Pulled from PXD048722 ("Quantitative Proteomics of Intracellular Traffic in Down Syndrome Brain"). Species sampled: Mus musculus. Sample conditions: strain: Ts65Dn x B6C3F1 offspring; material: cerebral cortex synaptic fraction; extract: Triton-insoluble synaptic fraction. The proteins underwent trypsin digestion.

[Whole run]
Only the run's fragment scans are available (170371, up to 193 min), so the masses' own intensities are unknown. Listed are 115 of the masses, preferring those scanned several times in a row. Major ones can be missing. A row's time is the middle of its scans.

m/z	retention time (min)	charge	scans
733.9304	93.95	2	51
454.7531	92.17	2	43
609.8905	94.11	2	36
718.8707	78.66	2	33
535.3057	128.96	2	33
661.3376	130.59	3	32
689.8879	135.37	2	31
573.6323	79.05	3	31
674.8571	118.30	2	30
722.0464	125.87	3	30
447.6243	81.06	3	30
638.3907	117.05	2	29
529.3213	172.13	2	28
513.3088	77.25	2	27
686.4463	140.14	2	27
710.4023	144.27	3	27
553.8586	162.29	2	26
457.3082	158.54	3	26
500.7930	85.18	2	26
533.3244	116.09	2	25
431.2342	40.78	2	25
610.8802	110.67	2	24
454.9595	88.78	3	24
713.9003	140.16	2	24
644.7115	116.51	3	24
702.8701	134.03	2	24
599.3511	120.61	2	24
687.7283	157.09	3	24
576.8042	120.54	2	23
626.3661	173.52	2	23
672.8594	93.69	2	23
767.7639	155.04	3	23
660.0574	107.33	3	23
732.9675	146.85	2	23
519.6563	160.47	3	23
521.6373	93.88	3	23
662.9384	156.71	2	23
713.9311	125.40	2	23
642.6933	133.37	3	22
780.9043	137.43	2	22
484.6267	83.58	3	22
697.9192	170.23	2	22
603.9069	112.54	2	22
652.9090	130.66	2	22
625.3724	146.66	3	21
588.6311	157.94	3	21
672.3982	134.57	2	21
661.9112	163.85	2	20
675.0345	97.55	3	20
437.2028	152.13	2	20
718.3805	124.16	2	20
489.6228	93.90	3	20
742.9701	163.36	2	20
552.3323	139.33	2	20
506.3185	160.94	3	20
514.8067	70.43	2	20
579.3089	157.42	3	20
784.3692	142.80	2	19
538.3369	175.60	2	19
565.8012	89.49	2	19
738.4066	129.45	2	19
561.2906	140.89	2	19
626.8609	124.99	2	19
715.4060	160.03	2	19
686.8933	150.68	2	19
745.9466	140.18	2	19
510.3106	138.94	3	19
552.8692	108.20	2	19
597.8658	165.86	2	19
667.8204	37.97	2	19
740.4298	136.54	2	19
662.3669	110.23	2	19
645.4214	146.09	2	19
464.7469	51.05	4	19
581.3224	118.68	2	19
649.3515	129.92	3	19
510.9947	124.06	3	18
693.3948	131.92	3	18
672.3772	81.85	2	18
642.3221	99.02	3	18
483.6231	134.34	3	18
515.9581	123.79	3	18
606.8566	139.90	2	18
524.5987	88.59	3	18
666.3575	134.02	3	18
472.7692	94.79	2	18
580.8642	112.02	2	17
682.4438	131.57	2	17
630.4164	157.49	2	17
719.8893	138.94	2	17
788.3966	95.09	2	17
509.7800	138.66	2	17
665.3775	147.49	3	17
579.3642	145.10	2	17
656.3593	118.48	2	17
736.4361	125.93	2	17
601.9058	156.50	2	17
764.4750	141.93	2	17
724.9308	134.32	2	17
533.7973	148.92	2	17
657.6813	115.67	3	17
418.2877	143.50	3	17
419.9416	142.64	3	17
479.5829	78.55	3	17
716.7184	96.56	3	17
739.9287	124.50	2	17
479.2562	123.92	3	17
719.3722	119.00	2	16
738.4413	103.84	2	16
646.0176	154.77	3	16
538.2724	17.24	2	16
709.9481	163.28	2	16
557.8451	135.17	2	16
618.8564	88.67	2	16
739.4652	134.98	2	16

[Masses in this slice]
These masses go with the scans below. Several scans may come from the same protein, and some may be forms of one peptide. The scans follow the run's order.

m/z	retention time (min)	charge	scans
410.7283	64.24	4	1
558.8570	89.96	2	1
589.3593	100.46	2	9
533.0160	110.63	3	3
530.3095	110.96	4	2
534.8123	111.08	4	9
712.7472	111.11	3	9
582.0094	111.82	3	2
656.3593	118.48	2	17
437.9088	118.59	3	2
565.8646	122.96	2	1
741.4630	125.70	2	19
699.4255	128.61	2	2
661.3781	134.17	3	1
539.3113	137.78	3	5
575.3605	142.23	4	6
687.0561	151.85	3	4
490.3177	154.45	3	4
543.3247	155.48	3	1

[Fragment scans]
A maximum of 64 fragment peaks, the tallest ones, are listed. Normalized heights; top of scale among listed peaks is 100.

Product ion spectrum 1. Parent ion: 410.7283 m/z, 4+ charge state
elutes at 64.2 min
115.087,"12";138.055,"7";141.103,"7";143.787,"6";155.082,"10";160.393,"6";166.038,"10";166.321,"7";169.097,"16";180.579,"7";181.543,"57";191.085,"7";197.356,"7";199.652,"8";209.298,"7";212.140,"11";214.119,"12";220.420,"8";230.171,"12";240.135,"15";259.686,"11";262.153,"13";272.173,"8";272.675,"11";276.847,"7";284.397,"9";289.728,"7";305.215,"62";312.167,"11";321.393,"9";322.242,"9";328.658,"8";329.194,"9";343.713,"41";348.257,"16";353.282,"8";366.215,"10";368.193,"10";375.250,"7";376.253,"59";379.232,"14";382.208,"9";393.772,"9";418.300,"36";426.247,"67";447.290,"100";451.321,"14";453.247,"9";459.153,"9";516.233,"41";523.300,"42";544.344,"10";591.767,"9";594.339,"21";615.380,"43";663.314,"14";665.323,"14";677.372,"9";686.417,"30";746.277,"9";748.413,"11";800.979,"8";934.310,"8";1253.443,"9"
Call: [+304.2071]-AAPAAAAAM[+15.9949]APPGPR
Assignment confidence: 99%
Ions assigned:
y2	272.173
y3	329.194
y4	426.247
y5	523.300
y5^2	262.153
y6	594.339
b1	376.253
b2	447.290
b3	544.344
b4	615.380
b5	686.417
y3-NH3	312.167
y7-CH4SO	677.372
y8-CH4SO	748.413
a1	348.257
int. AAA	214.119
int. APA	240.135
int. PAAAA	382.208
int. PAAAAA	453.247
whole tag	305.215

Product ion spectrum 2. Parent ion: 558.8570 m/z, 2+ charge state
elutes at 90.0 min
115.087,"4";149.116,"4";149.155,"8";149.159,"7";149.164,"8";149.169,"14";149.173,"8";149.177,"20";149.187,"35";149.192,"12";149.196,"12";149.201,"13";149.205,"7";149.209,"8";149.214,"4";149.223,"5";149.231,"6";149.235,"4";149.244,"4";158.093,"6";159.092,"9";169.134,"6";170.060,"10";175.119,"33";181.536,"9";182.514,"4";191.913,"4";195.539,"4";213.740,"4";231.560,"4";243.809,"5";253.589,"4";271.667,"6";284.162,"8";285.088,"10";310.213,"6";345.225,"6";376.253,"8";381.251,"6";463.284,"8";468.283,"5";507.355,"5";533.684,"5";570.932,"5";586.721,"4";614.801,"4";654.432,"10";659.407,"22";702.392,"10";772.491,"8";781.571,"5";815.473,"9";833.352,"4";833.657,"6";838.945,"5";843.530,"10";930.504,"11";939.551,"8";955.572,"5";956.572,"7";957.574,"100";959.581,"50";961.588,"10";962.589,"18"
Call: [+304.2071]-ASPVLAVR
Assignment confidence: 98%
Ions assigned:
y1	175.119
y3	345.225
y6	654.432
b1	376.253
b2	463.284
b4	659.407
b5	772.491
b6	843.530
y1-NH3	158.093

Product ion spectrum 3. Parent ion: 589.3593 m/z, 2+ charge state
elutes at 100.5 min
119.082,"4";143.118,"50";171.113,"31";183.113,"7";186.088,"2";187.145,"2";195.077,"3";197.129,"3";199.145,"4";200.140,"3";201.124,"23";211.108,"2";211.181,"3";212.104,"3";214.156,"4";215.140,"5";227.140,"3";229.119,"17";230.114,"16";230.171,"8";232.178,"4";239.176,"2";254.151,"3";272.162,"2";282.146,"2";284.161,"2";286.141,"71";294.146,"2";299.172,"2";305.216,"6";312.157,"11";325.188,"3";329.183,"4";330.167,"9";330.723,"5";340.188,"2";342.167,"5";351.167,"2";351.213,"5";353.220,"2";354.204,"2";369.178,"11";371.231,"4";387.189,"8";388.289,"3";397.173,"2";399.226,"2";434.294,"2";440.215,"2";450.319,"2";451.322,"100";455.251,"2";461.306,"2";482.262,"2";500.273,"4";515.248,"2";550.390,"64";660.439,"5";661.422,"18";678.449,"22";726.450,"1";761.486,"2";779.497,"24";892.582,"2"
Call: GIDLTQVK[+304.2071]
Assignment confidence: 99%
Ions assigned:
y1	451.322
y2	550.390
y3	678.449
y4	779.497
y5	892.582
b2	171.113
b3	286.141
b4	399.226
b5	500.273
y1-NH3	434.294
y3-H2O	660.439
y3-NH3	661.422
y4-H2O	761.486
b5-H2O	482.262
a2	143.118
a4	371.231
int. LT-CO	187.145
int. LT-H2O	197.129
int. ID-CO	201.124
int. TQ-H2O	212.104
int. LT	215.140
int. ID	229.119
int. TQ	230.114
int. DLT-H2O	312.157
int. TQV	329.183
int. DLT	330.167
whole tag	305.216

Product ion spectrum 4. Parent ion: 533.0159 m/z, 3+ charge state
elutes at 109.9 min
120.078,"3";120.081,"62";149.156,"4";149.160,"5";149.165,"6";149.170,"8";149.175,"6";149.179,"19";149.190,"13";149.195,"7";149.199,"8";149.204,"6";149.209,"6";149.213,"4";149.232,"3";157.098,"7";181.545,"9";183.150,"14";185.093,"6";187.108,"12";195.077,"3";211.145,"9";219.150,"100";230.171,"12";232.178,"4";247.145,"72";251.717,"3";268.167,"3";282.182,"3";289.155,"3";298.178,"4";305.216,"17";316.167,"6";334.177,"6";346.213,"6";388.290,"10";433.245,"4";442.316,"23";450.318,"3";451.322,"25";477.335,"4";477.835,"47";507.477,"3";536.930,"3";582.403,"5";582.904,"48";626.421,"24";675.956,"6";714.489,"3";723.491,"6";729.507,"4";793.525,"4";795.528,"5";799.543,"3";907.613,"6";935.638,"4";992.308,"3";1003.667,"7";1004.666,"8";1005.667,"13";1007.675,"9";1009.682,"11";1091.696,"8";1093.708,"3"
Call: VFVSPLAK[+304.2071]K[+304.2071]
Assignment confidence: 99%
Ions assigned:
y1	451.322
y2^2	442.316
y3^2	477.835
y5^2	582.904
y6^2	626.421
y7^2	675.956
b2	247.145
b3	346.213
b4	433.245
a2	219.150
int. SP-CO	157.098
int. PL-CO	183.150
int. SP	185.093
int. VS	187.108
int. PL	211.145
int. PLA	282.182
int. SPL	298.178
int. FVS-H2O	316.167
int. FVS	334.177
int. PLAK[+304.2071]	714.489
Imm-F	120.081
whole tag	305.216

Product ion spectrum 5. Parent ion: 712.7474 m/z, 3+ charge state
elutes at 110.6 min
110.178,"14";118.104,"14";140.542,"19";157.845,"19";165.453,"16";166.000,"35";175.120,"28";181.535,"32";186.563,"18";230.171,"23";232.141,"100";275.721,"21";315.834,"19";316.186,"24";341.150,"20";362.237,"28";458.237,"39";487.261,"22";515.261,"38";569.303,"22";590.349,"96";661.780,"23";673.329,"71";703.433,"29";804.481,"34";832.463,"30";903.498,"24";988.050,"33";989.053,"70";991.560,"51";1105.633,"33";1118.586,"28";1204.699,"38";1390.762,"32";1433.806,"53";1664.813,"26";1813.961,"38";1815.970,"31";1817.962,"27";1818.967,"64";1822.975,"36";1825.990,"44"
Call: [+304.2071]-GIDLTQVK[+304.2071]GTGPEGR
Assignment confidence: 99%
Ions assigned:
y1	175.120
y2	232.141
y4	458.237
y5	515.261
y7	673.329
y8	1105.633
y9	1204.699
y11	1433.806
b1	362.237
b3	590.349
b4	703.433
b5	804.481

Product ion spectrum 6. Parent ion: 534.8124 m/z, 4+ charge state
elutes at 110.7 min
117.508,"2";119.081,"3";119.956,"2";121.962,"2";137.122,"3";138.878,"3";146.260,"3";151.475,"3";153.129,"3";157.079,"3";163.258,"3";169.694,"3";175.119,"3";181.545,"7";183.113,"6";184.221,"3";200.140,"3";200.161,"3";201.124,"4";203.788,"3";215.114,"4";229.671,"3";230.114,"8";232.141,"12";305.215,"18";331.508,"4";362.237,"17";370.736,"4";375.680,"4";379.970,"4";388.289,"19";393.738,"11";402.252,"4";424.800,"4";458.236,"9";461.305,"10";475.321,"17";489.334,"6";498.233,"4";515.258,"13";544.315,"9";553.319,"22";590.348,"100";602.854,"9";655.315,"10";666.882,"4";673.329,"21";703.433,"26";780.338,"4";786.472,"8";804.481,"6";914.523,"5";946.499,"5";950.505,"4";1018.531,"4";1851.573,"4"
Same neutral mass as scan 5, in a different charge state and at about the same time. Recurring here: scan 5's b3, b4, b5, y1, y2, y4, y5 and y7.
Call: [+304.2071]-GIDLTQVK[+304.2071]GTGPEGR
Assignment confidence: 99%
Ions assigned:
y1	175.119
y2	232.141
y4	458.236
y5	515.258
y7	673.329
y8^2	553.319
y9^2	602.854
y10^2	666.882
b1	362.237
b2	475.321
b3	590.348
b4	703.433
b5	804.481
y2-NH3	215.114
y5-NH3	498.233
y7-H2O	655.315
y8-H2O^2	544.315
b5-H2O	786.472
b6-H2O	914.523
int. TQ	230.114
whole tag	305.215

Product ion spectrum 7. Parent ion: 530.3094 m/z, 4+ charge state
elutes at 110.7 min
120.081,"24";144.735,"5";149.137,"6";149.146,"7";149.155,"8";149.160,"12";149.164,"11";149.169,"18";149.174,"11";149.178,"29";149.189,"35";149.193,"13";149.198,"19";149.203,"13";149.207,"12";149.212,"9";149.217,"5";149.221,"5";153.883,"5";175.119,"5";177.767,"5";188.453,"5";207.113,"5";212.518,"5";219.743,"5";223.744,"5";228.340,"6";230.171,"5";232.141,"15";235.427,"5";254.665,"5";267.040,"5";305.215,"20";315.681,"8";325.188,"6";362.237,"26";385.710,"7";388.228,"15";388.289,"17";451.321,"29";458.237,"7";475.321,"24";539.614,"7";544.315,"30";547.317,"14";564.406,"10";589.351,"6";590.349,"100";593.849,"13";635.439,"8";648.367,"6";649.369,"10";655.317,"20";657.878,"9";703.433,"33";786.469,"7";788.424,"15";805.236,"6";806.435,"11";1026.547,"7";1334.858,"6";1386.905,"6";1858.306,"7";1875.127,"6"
Compared with scan 5, the neutral mass is about 18.01 Da lighter. Shared peaks include scan 5's b1, b3, b4, y1, y2 and y4. Shifted by that mass: that scan's y7 to 655.317.
Call: [+304.2071]-GIDLTQVK[+304.2071]GT[-18.0106]GPEGR
Assignment confidence: 85%
Ions assigned:
y1	175.119
y2	232.141
y4	458.237
y7	655.317
y8^2	544.315
y9^2	593.849
y10^2	657.878
b1	362.237
b2	475.321
b3	590.349
b4	703.433
y10-NH3^2	649.369
b5-H2O	786.469
whole tag	305.215

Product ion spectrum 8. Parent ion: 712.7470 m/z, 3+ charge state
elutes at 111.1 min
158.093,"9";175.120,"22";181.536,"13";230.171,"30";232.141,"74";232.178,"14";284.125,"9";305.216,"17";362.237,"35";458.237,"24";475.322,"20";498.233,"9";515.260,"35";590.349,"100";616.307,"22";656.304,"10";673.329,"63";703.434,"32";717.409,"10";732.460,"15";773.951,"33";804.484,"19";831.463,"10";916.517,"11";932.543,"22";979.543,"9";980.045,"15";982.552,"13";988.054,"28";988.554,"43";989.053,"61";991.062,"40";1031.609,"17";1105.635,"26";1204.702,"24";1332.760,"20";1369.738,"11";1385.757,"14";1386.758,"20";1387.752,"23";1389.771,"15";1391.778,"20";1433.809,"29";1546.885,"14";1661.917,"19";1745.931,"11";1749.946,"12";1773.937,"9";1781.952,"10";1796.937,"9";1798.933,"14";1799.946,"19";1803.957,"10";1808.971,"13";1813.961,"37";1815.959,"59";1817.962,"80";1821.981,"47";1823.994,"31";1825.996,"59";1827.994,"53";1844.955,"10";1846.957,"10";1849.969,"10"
Same precursor as scan 5 and at about the same time. Recurring here: that scan's y1, y2, y4, y5, y7, y8, y9 and y11.
Call: [+304.2071]-GIDLTQVK[+304.2071]GTGPEGR
Assignment confidence: 99%
Ions assigned:
y1	175.120
y2	232.141
y4	458.237
y5	515.260
y6	616.307
y7	673.329
y8	1105.635
y9	1204.702
y10	1332.760
y11	1433.809
y11^2	717.409
y12	1546.885
y12^2	773.951
y13	1661.917
y13^2	831.463
b1	362.237
b2	475.322
b3	590.349
b4	703.434
b5	804.484
b6	932.543
b7	1031.609
b8^2	732.460
y1-NH3	158.093
y5-NH3	498.233
y7-NH3	656.304
int. GPE	284.125
whole tag	305.216

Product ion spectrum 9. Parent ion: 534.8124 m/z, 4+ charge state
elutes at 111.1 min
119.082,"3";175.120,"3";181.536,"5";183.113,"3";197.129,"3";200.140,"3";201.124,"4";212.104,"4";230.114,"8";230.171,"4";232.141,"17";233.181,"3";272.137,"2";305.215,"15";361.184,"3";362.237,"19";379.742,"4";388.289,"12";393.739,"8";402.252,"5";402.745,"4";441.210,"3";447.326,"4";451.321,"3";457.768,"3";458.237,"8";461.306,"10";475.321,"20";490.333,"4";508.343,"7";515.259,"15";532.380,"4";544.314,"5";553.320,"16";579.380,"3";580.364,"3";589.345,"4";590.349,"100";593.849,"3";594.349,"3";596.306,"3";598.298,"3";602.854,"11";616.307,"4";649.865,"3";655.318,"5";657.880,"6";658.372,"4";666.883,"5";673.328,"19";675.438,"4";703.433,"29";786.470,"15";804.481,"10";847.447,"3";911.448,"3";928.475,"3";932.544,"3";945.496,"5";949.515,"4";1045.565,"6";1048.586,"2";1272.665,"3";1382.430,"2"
Same precursor as scan 6 and at about the same time. Recurring here: scan 6's y1, y2, y4, y5, y7, y8^2, y9^2 and y10^2.
Call: [+304.2071]-GIDLTQVK[+304.2071]GTGPEGR
Assignment confidence: 99%
Ions assigned:
y1	175.120
y2	232.141
y3	361.184
y4	458.237
y5	515.259
y6	616.307
y7	673.328
y8^2	553.320
y9^2	602.854
y10^2	666.883
b1	362.237
b2	475.321
b3	590.349
b4	703.433
b5	804.481
b6	932.544
y4-NH3	441.210
y6-H2O	598.298
y7-H2O	655.318
y8-H2O^2	544.314
y9-H2O^2	593.849
y10-H2O^2	657.880
y10-NH3^2	658.372
b5-H2O	786.470
a2	447.326
a4	675.438
int. TQ-H2O	212.104
int. TQ	230.114
int. K[+304.2071]G	490.333
int. VK[+304.2071]	532.380
whole tag	305.215
y9-H2O^2+i	594.349

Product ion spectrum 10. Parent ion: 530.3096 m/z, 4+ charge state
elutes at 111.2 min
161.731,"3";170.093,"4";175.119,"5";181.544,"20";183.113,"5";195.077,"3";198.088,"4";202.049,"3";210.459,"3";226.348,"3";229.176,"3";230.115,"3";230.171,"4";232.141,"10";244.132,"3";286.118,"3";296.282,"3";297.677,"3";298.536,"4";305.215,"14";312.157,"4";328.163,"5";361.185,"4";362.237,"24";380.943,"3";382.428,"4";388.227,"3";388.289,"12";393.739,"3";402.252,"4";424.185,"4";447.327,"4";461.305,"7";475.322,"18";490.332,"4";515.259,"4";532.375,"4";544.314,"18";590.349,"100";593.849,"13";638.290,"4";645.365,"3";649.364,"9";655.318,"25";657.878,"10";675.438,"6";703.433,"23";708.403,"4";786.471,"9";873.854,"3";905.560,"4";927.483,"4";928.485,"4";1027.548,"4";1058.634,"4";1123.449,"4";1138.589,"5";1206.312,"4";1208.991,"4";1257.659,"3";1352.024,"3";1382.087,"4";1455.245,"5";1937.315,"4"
Same precursor as scan 7 and at about the same time. The peaks in common include scan 7's b3, b4, y1, y2, y7, y8^2, y9^2 and y10^2.
Call: [+304.2071]-GIDLTQVK[+304.2071]GT[-18.0106]GPEGR
Assignment confidence: 85%
Ions assigned:
y1	175.119
y2	232.141
y3	361.185
y5	515.259
y7	655.318
y7^2	328.163
y8^2	544.314
y9^2	593.849
y10^2	657.878
y11^2	708.403
b1	362.237
b2	475.322
b3	590.349
b4	703.433
y7-NH3	638.290
y10-NH3^2	649.364
b5-H2O	786.471
a2	447.327
a4	675.438
int. GT[-18.0106]G	198.088
int. TQ	230.115
int. K[+304.2071]G	490.332
int. VK[+304.2071]	532.375
whole tag	305.215

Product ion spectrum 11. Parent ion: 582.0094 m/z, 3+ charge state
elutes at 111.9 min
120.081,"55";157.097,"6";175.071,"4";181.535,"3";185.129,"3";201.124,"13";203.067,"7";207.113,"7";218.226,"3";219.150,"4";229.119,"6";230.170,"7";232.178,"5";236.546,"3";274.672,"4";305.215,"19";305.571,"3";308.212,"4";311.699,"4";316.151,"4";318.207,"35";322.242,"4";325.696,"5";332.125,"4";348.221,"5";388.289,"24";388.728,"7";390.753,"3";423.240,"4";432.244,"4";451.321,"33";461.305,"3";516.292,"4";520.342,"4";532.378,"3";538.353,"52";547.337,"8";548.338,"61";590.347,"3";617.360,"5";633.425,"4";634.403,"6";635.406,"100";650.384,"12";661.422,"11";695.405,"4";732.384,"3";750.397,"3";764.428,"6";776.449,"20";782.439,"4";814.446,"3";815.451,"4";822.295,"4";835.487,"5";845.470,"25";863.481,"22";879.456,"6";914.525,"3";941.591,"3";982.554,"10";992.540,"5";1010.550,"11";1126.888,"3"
Call: K[+304.2071]DIDSFVPSK[+304.2071]
Assignment confidence: 95%
Ions assigned:
y1	451.321
y2	538.353
y3	635.406
y3^2	318.207
b2	548.338
b2^2	274.672
b3	661.422
b4	776.449
b4^2	388.728
b5	863.481
b5^2	432.244
b6	1010.550
b5-H2O	845.470
b5-H2O^2	423.240
b6-H2O	992.540
a2	520.342
a3	633.425
a5	835.487
a6	982.554
int. DS-CO	175.071
int. DI-CO	201.124
int. DS	203.067
int. DI	229.119
int. IDS	316.151
Imm-F	120.081
whole tag	305.215

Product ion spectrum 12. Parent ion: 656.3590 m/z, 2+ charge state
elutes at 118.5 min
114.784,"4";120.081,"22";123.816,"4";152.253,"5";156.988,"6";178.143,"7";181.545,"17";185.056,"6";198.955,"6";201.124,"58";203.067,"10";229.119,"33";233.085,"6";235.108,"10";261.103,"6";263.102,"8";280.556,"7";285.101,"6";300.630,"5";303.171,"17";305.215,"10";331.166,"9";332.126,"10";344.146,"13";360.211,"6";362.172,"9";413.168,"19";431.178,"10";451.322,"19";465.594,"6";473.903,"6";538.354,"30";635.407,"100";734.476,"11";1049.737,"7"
Compared with scan 11, this peptide measures about 432.30 Da lighter. The peaks in common include that scan's y1, y2 and y3. Moved by the same mass: that scan's b3 to 229.119 (b2 here), b4 to 344.146 (b3 here), b5 to 431.178 (b4 here).
Call: DIDSFVPSK[+304.2071]
Assignment confidence: 99%
Ions assigned:
y1	451.322
y2	538.354
y3	635.407
y4	734.476
b2	229.119
b3	344.146
b4	431.178
b4-H2O	413.168
a2	201.124
int. DS-H2O	185.056
int. DS	203.067
int. SF	235.108
Imm-F	120.081
whole tag	305.215

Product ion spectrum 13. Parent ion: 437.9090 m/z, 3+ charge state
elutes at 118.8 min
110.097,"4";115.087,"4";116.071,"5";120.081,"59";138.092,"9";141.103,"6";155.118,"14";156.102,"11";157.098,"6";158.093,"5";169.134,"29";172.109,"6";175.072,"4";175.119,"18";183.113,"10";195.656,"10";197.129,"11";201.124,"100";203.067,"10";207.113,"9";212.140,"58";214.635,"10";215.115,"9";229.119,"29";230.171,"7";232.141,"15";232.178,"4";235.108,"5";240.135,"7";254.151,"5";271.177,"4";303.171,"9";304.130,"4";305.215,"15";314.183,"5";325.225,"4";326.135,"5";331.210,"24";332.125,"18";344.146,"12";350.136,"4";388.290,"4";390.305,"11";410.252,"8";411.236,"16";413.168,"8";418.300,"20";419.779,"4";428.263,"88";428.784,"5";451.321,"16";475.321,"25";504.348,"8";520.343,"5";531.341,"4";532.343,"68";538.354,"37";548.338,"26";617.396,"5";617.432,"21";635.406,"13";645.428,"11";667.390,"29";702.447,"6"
Same neutral mass as scan 12, at another charge and at about the same time. Recurring here: that scan's b2, b3, y1, y2 and y3.
Call: DIDSFVPSK[+304.2071]
Assignment confidence: 99%
Ions assigned:
y1	451.321
y2	538.354
y3	635.406
b2	229.119
b3	344.146
y2-H2O	520.343
y3-H2O	617.396
b3-H2O	326.135
b4-H2O	413.168
a2	201.124
int. DSF-H2O	332.125
int. DSF	350.136
Imm-F	120.081
whole tag	305.215

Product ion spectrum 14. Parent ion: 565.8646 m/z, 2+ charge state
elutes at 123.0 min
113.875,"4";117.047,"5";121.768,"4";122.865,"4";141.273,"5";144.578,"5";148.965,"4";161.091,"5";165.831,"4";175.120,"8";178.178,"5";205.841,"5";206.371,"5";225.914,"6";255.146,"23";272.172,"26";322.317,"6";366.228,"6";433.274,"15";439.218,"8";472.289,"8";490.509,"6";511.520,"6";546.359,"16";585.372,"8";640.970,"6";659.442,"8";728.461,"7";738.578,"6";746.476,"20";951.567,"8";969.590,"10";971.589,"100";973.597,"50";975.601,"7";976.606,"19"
Call: [+304.2071]-QLLSIPR
Assignment confidence: 99%
Ions assigned:
y1	175.120
y2	272.172
y4	472.289
y5	585.372
b1	433.274
b2	546.359
b3	659.442
b4	746.476
y2-NH3	255.146
b4-H2O	728.461

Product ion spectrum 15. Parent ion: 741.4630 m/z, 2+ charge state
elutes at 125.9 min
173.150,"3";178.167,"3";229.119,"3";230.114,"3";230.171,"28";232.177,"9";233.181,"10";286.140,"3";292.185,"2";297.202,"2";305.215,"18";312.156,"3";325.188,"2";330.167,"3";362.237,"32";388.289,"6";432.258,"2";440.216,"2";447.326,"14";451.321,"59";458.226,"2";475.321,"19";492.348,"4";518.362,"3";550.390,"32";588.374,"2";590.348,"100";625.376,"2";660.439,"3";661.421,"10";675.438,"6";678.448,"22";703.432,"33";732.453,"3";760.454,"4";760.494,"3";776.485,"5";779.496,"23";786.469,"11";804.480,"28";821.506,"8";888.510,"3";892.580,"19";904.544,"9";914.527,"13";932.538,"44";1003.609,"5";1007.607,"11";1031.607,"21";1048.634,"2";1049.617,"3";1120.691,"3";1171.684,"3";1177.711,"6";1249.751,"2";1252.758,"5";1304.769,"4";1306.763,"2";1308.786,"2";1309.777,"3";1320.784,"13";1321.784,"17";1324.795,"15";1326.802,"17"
Against scan 3, the neutral mass is about 304.21 Da heavier. The peaks in common include that scan's y1, y2, y3, y4 and y5. Moved by the same mass: scan 3's b2 to 475.321, b3 to 590.348, b4 to 703.432, b5 to 804.480.
Call: [+304.2071]-GIDLTQVK[+304.2071]
Assignment confidence: 99%
Ions assigned:
y1	451.321
y2	550.390
y3	678.448
y4	779.496
y5	892.580
y6	1007.607
y7	1120.691
b1	362.237
b2	475.321
b3	590.348
b4	703.432
b5	804.480
b6	932.538
b7	1031.607
y3-H2O	660.439
y3-NH3	661.421
b5-H2O	786.469
b6-H2O	914.527
a2	447.326
a4	675.438
a5	776.485
a6	904.544
a7	1003.609
precursor-H2O^2	732.453
int. ID	229.119
int. TQ	230.114
int. DLT-H2O	312.156
int. DLT	330.167
int. DLTQ	458.226
whole tag	305.215

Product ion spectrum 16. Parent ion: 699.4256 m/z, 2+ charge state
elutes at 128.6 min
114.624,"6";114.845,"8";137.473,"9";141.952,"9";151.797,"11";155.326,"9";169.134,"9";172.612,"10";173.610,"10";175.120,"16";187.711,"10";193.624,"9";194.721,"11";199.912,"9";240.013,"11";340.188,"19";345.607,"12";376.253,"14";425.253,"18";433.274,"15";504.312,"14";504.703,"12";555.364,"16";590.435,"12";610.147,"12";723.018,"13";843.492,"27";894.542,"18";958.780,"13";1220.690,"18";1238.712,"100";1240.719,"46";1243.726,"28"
Call: [+304.2071]-AGAPLEIPVAR
Assignment confidence: 99%
Ions assigned:
y1	175.120
y5	555.364
y8	894.542
b1	376.253
b2	433.274
b3	504.312
b6	843.492
y4-NH3	425.253
int. PLE	340.188

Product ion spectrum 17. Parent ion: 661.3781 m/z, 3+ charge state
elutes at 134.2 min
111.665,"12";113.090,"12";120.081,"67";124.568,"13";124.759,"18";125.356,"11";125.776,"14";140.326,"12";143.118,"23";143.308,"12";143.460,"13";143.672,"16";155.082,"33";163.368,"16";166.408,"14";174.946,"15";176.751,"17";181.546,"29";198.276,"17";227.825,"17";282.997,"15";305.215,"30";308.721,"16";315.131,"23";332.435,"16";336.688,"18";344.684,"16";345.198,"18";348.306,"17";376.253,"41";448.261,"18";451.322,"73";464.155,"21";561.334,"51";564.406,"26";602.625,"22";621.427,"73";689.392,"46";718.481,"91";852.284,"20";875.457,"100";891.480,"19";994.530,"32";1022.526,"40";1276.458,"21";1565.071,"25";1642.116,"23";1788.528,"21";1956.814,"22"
Call: [+304.2071]-AGQQEGFLEPGLK[+304.2071]
Assignment confidence: 99%
Ions assigned:
y1	451.322
y2	564.406
y3	621.427
y4	718.481
b1	376.253
b3	561.334
b4	689.392
b6	875.457
b7	1022.526
a7	994.530
int. PG	155.082
int. QEG	315.131
Imm-F	120.081
whole tag	305.215

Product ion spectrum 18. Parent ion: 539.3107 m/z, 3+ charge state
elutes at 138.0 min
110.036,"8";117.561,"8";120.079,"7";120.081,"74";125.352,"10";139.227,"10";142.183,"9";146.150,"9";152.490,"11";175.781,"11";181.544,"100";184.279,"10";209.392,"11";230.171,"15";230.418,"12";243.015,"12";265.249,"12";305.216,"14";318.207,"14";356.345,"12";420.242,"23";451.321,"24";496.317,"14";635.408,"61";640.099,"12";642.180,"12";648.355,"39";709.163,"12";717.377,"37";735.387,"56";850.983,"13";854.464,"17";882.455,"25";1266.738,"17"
Against scan 13, the neutral mass is about 304.21 Da heavier. The peaks in common include scan 13's y1 and y3. Shifted by that mass: scan 13's b3 to 648.355.
Call: [+304.2071]-DIDSFVPSK[+304.2071]
Assignment confidence: 99%
Ions assigned:
y1	451.321
y3	635.408
y3^2	318.207
b1	420.242
b3	648.355
b4	735.387
b5	882.455
b4-H2O	717.377
a5	854.464
Imm-F	120.081
whole tag	305.216

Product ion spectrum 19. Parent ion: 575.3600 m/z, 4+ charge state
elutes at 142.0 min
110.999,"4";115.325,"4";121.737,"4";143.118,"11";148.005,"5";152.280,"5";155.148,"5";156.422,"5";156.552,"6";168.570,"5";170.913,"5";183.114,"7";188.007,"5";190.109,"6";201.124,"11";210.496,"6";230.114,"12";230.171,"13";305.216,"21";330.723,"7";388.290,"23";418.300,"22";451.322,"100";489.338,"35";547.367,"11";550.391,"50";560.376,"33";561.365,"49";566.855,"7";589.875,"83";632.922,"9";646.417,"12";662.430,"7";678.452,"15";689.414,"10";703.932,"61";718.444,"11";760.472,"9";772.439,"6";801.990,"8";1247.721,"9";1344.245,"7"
Relative to scan 15, the neutral mass is about 816.50 Da heavier. The peaks in common include scan 15's y1, y2 and y3.
Call: [+304.2071]-LAAEK[+304.2071]GIDLTQVK[+304.2071]
Assignment confidence: 99%
Ions assigned:
y1	451.322
y2	550.391
y3	678.452
b1	418.300
b2	489.338
b3	560.376
b4	689.414
b5^2	561.365
b6^2	589.875
b7^2	646.417
b8^2	703.932
b9^2	760.472
b10-H2O^2	801.990
int. TQ	230.114
int. K[+304.2071]GID	718.444
whole tag	305.216

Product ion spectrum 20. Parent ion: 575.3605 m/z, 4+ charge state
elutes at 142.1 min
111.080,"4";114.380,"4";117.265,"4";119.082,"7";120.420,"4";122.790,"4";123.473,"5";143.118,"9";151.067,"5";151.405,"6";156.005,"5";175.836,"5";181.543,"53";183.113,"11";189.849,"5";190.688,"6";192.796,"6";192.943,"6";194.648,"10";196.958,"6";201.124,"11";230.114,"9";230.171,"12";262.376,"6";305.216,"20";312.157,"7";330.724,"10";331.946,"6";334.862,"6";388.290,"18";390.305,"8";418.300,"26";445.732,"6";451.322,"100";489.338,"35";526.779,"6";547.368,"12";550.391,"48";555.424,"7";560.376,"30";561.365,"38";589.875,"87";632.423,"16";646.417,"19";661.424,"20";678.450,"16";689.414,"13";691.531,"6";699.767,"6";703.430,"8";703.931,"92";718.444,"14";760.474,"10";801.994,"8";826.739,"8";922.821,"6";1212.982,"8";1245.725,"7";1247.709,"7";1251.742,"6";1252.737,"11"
Same precursor as scan 19 and at about the same time. Shared peaks include scan 19's b5^2, b6^2, b7^2, b8^2, b9^2, y1, y2 and y3.
Call: [+304.2071]-LAAEK[+304.2071]GIDLTQVK[+304.2071]
Assignment confidence: 99%
Ions assigned:
y1	451.322
y2	550.391
y3	678.450
b1	418.300
b2	489.338
b3	560.376
b4	689.414
b5^2	561.365
b6^2	589.875
b7^2	646.417
b8^2	703.931
b9^2	760.474
y3-NH3	661.424
b10-H2O^2	801.994
a1	390.305
int. TQ	230.114
int. K[+304.2071]GID	718.444
whole tag	305.216

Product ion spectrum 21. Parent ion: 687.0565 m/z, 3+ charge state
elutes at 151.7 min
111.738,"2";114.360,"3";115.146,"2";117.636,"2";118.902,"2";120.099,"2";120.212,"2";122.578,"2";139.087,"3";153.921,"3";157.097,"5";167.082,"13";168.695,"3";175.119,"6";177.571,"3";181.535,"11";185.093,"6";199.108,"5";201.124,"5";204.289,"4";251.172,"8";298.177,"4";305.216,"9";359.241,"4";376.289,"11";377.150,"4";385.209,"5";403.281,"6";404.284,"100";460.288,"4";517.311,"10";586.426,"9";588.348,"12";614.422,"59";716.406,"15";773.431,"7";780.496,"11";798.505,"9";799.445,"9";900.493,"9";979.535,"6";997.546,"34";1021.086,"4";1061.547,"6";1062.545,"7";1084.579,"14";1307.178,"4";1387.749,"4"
Call: [+304.2071]-VPLPSLSPTM[+15.9949]QAGTIAR
Assignment confidence: 99%
Ions assigned:
y1	175.119
y3	359.241
y4	460.288
y5	517.311
y6	588.348
y7	716.406
y10	1061.547
b1	404.284
b3	614.422
b5	798.505
y8-CH4SO	799.445
y9-CH4SO	900.493
y10-CH4SO	997.546
y11-CH4SO	1084.579
b5-H2O	780.496
a1	376.289
a3	586.426
int. PS-CO	157.097
int. PS-H2O	167.082
int. PS	185.093
int. PT	199.108
int. SL	201.124
int. LPS	298.177
int. TM[+15.9949]Q	377.150
int. PSLS	385.209
whole tag	305.216
y10+i	1062.545

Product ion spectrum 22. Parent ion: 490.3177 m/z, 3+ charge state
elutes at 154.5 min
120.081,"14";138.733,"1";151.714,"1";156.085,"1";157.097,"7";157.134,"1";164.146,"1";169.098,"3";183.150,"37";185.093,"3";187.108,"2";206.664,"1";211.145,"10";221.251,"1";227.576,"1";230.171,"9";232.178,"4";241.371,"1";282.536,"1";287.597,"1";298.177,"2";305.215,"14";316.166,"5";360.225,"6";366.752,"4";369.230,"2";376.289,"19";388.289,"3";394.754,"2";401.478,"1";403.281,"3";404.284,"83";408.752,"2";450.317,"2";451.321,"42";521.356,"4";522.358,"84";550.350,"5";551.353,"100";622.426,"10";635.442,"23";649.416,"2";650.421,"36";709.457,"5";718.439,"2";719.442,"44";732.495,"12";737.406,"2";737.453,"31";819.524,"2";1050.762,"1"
Call: [+304.2071]-VFVSPLAK[+304.2071]
Assignment confidence: 99%
Ions assigned:
y1	451.321
y2	522.358
y3	635.442
y4	732.495
y4^2	366.752
y5	819.524
b1	404.284
b2	551.353
b3	650.421
b4	737.453
b4-H2O	719.442
a1	376.289
a3	622.426
a4	709.457
int. SP-CO	157.097
int. VS-H2O	169.098
int. PL-CO	183.150
int. SP	185.093
int. VS	187.108
int. PL	211.145
int. SPL	298.177
Imm-F	120.081
whole tag	305.215

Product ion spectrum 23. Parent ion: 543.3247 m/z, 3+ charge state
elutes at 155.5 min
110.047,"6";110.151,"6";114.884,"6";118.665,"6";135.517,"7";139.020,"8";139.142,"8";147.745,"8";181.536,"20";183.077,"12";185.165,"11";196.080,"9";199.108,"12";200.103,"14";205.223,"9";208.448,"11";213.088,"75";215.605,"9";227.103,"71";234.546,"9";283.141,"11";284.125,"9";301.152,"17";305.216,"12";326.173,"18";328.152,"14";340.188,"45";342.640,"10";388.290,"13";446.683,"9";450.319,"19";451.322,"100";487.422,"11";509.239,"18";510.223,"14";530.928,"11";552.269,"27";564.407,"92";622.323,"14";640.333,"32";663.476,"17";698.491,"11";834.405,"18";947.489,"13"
Call: QATPEIPDIVLK[+304.2071]
Assignment confidence: 99%
Ions assigned:
y1	451.322
y2	564.407
y3	663.476
b2	200.103
b3	301.152
b6	640.333
b2-NH3	183.077
b3-H2O	283.141
b3-NH3	284.125
b5-H2O	509.239
b5-NH3	510.223
b6-H2O	622.323
b8-H2O	834.405
b9-H2O	947.489
int. TP	199.108
int. PD	213.088
int. PE	227.103
int. IPD	326.173
int. TPE	328.152
int. PEI	340.188
int. PEIPD	552.269
whole tag	305.216

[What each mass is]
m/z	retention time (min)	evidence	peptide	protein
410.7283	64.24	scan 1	[+304.2071]-AAPAAAAAM[+15.9949]APPGPR	Dlat
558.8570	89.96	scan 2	[+304.2071]-ASPVLAVR	Speg
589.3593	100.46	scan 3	GIDLTQVK[+304.2071]	Dlat
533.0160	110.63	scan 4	VFVSPLAK[+304.2071]K[+304.2071]	Dlat
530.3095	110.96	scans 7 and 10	[+304.2071]-GIDLTQVK[+304.2071]GT[-18.0106]GPEGR	Dlat
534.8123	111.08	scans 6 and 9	[+304.2071]-GIDLTQVK[+304.2071]GTGPEGR	Dlat
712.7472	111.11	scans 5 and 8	[+304.2071]-GIDLTQVK[+304.2071]GTGPEGR	Dlat
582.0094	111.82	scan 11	K[+304.2071]DIDSFVPSK[+304.2071]	Dlat
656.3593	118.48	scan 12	DIDSFVPSK[+304.2071]	Dlat
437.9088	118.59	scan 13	DIDSFVPSK[+304.2071]	Dlat
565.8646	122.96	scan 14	[+304.2071]-QLLSIPR	Speg (or a close relative)
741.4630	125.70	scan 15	[+304.2071]-GIDLTQVK[+304.2071]	Dlat
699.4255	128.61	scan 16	[+304.2071]-AGAPLEIPVAR	Speg
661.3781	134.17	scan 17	[+304.2071]-AGQQEGFLEPGLK[+304.2071]	Mia3
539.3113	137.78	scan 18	[+304.2071]-DIDSFVPSK[+304.2071]	Dlat
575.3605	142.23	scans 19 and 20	[+304.2071]-LAAEK[+304.2071]GIDLTQVK[+304.2071]	Dlat
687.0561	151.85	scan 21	[+304.2071]-VPLPSLSPTM[+15.9949]QAGTIAR	Dlat
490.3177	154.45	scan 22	[+304.2071]-VFVSPLAK[+304.2071]	Dlat
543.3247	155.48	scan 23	QATPEIPDIVLK[+304.2071]	Mia3

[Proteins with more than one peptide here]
- Scans 1, 3, 4, 5, 6, 7, 8, 9, 10, 11, 12, 13, 15, 18, 19, 20, 21 and 22: 9 peptides of Dihydrolipoyllysine-residue acetyltransferase component of pyruvate dehydrogenase complex, mitochondrial (Dlat, Q8BMF4). These scans cover residues 93-109, 350-378 and 382-406 of its 642 residues.
- Scans 2, 14 and 16: 3 peptides of Striated muscle-specific serine/threonine-protein kinase (Speg, Q62407). These scans cover residues 2150-2160, 2450-2457 and 2643-2649 of its 3262 residues. 1 of the peptides could also come from a close relative.
- Scans 17 and 23: 2 peptides of Transport and Golgi organization protein 1 homolog (Mia3, Q8BI84). These scans cover residues 590-602 and 886-897 of its 1930 residues.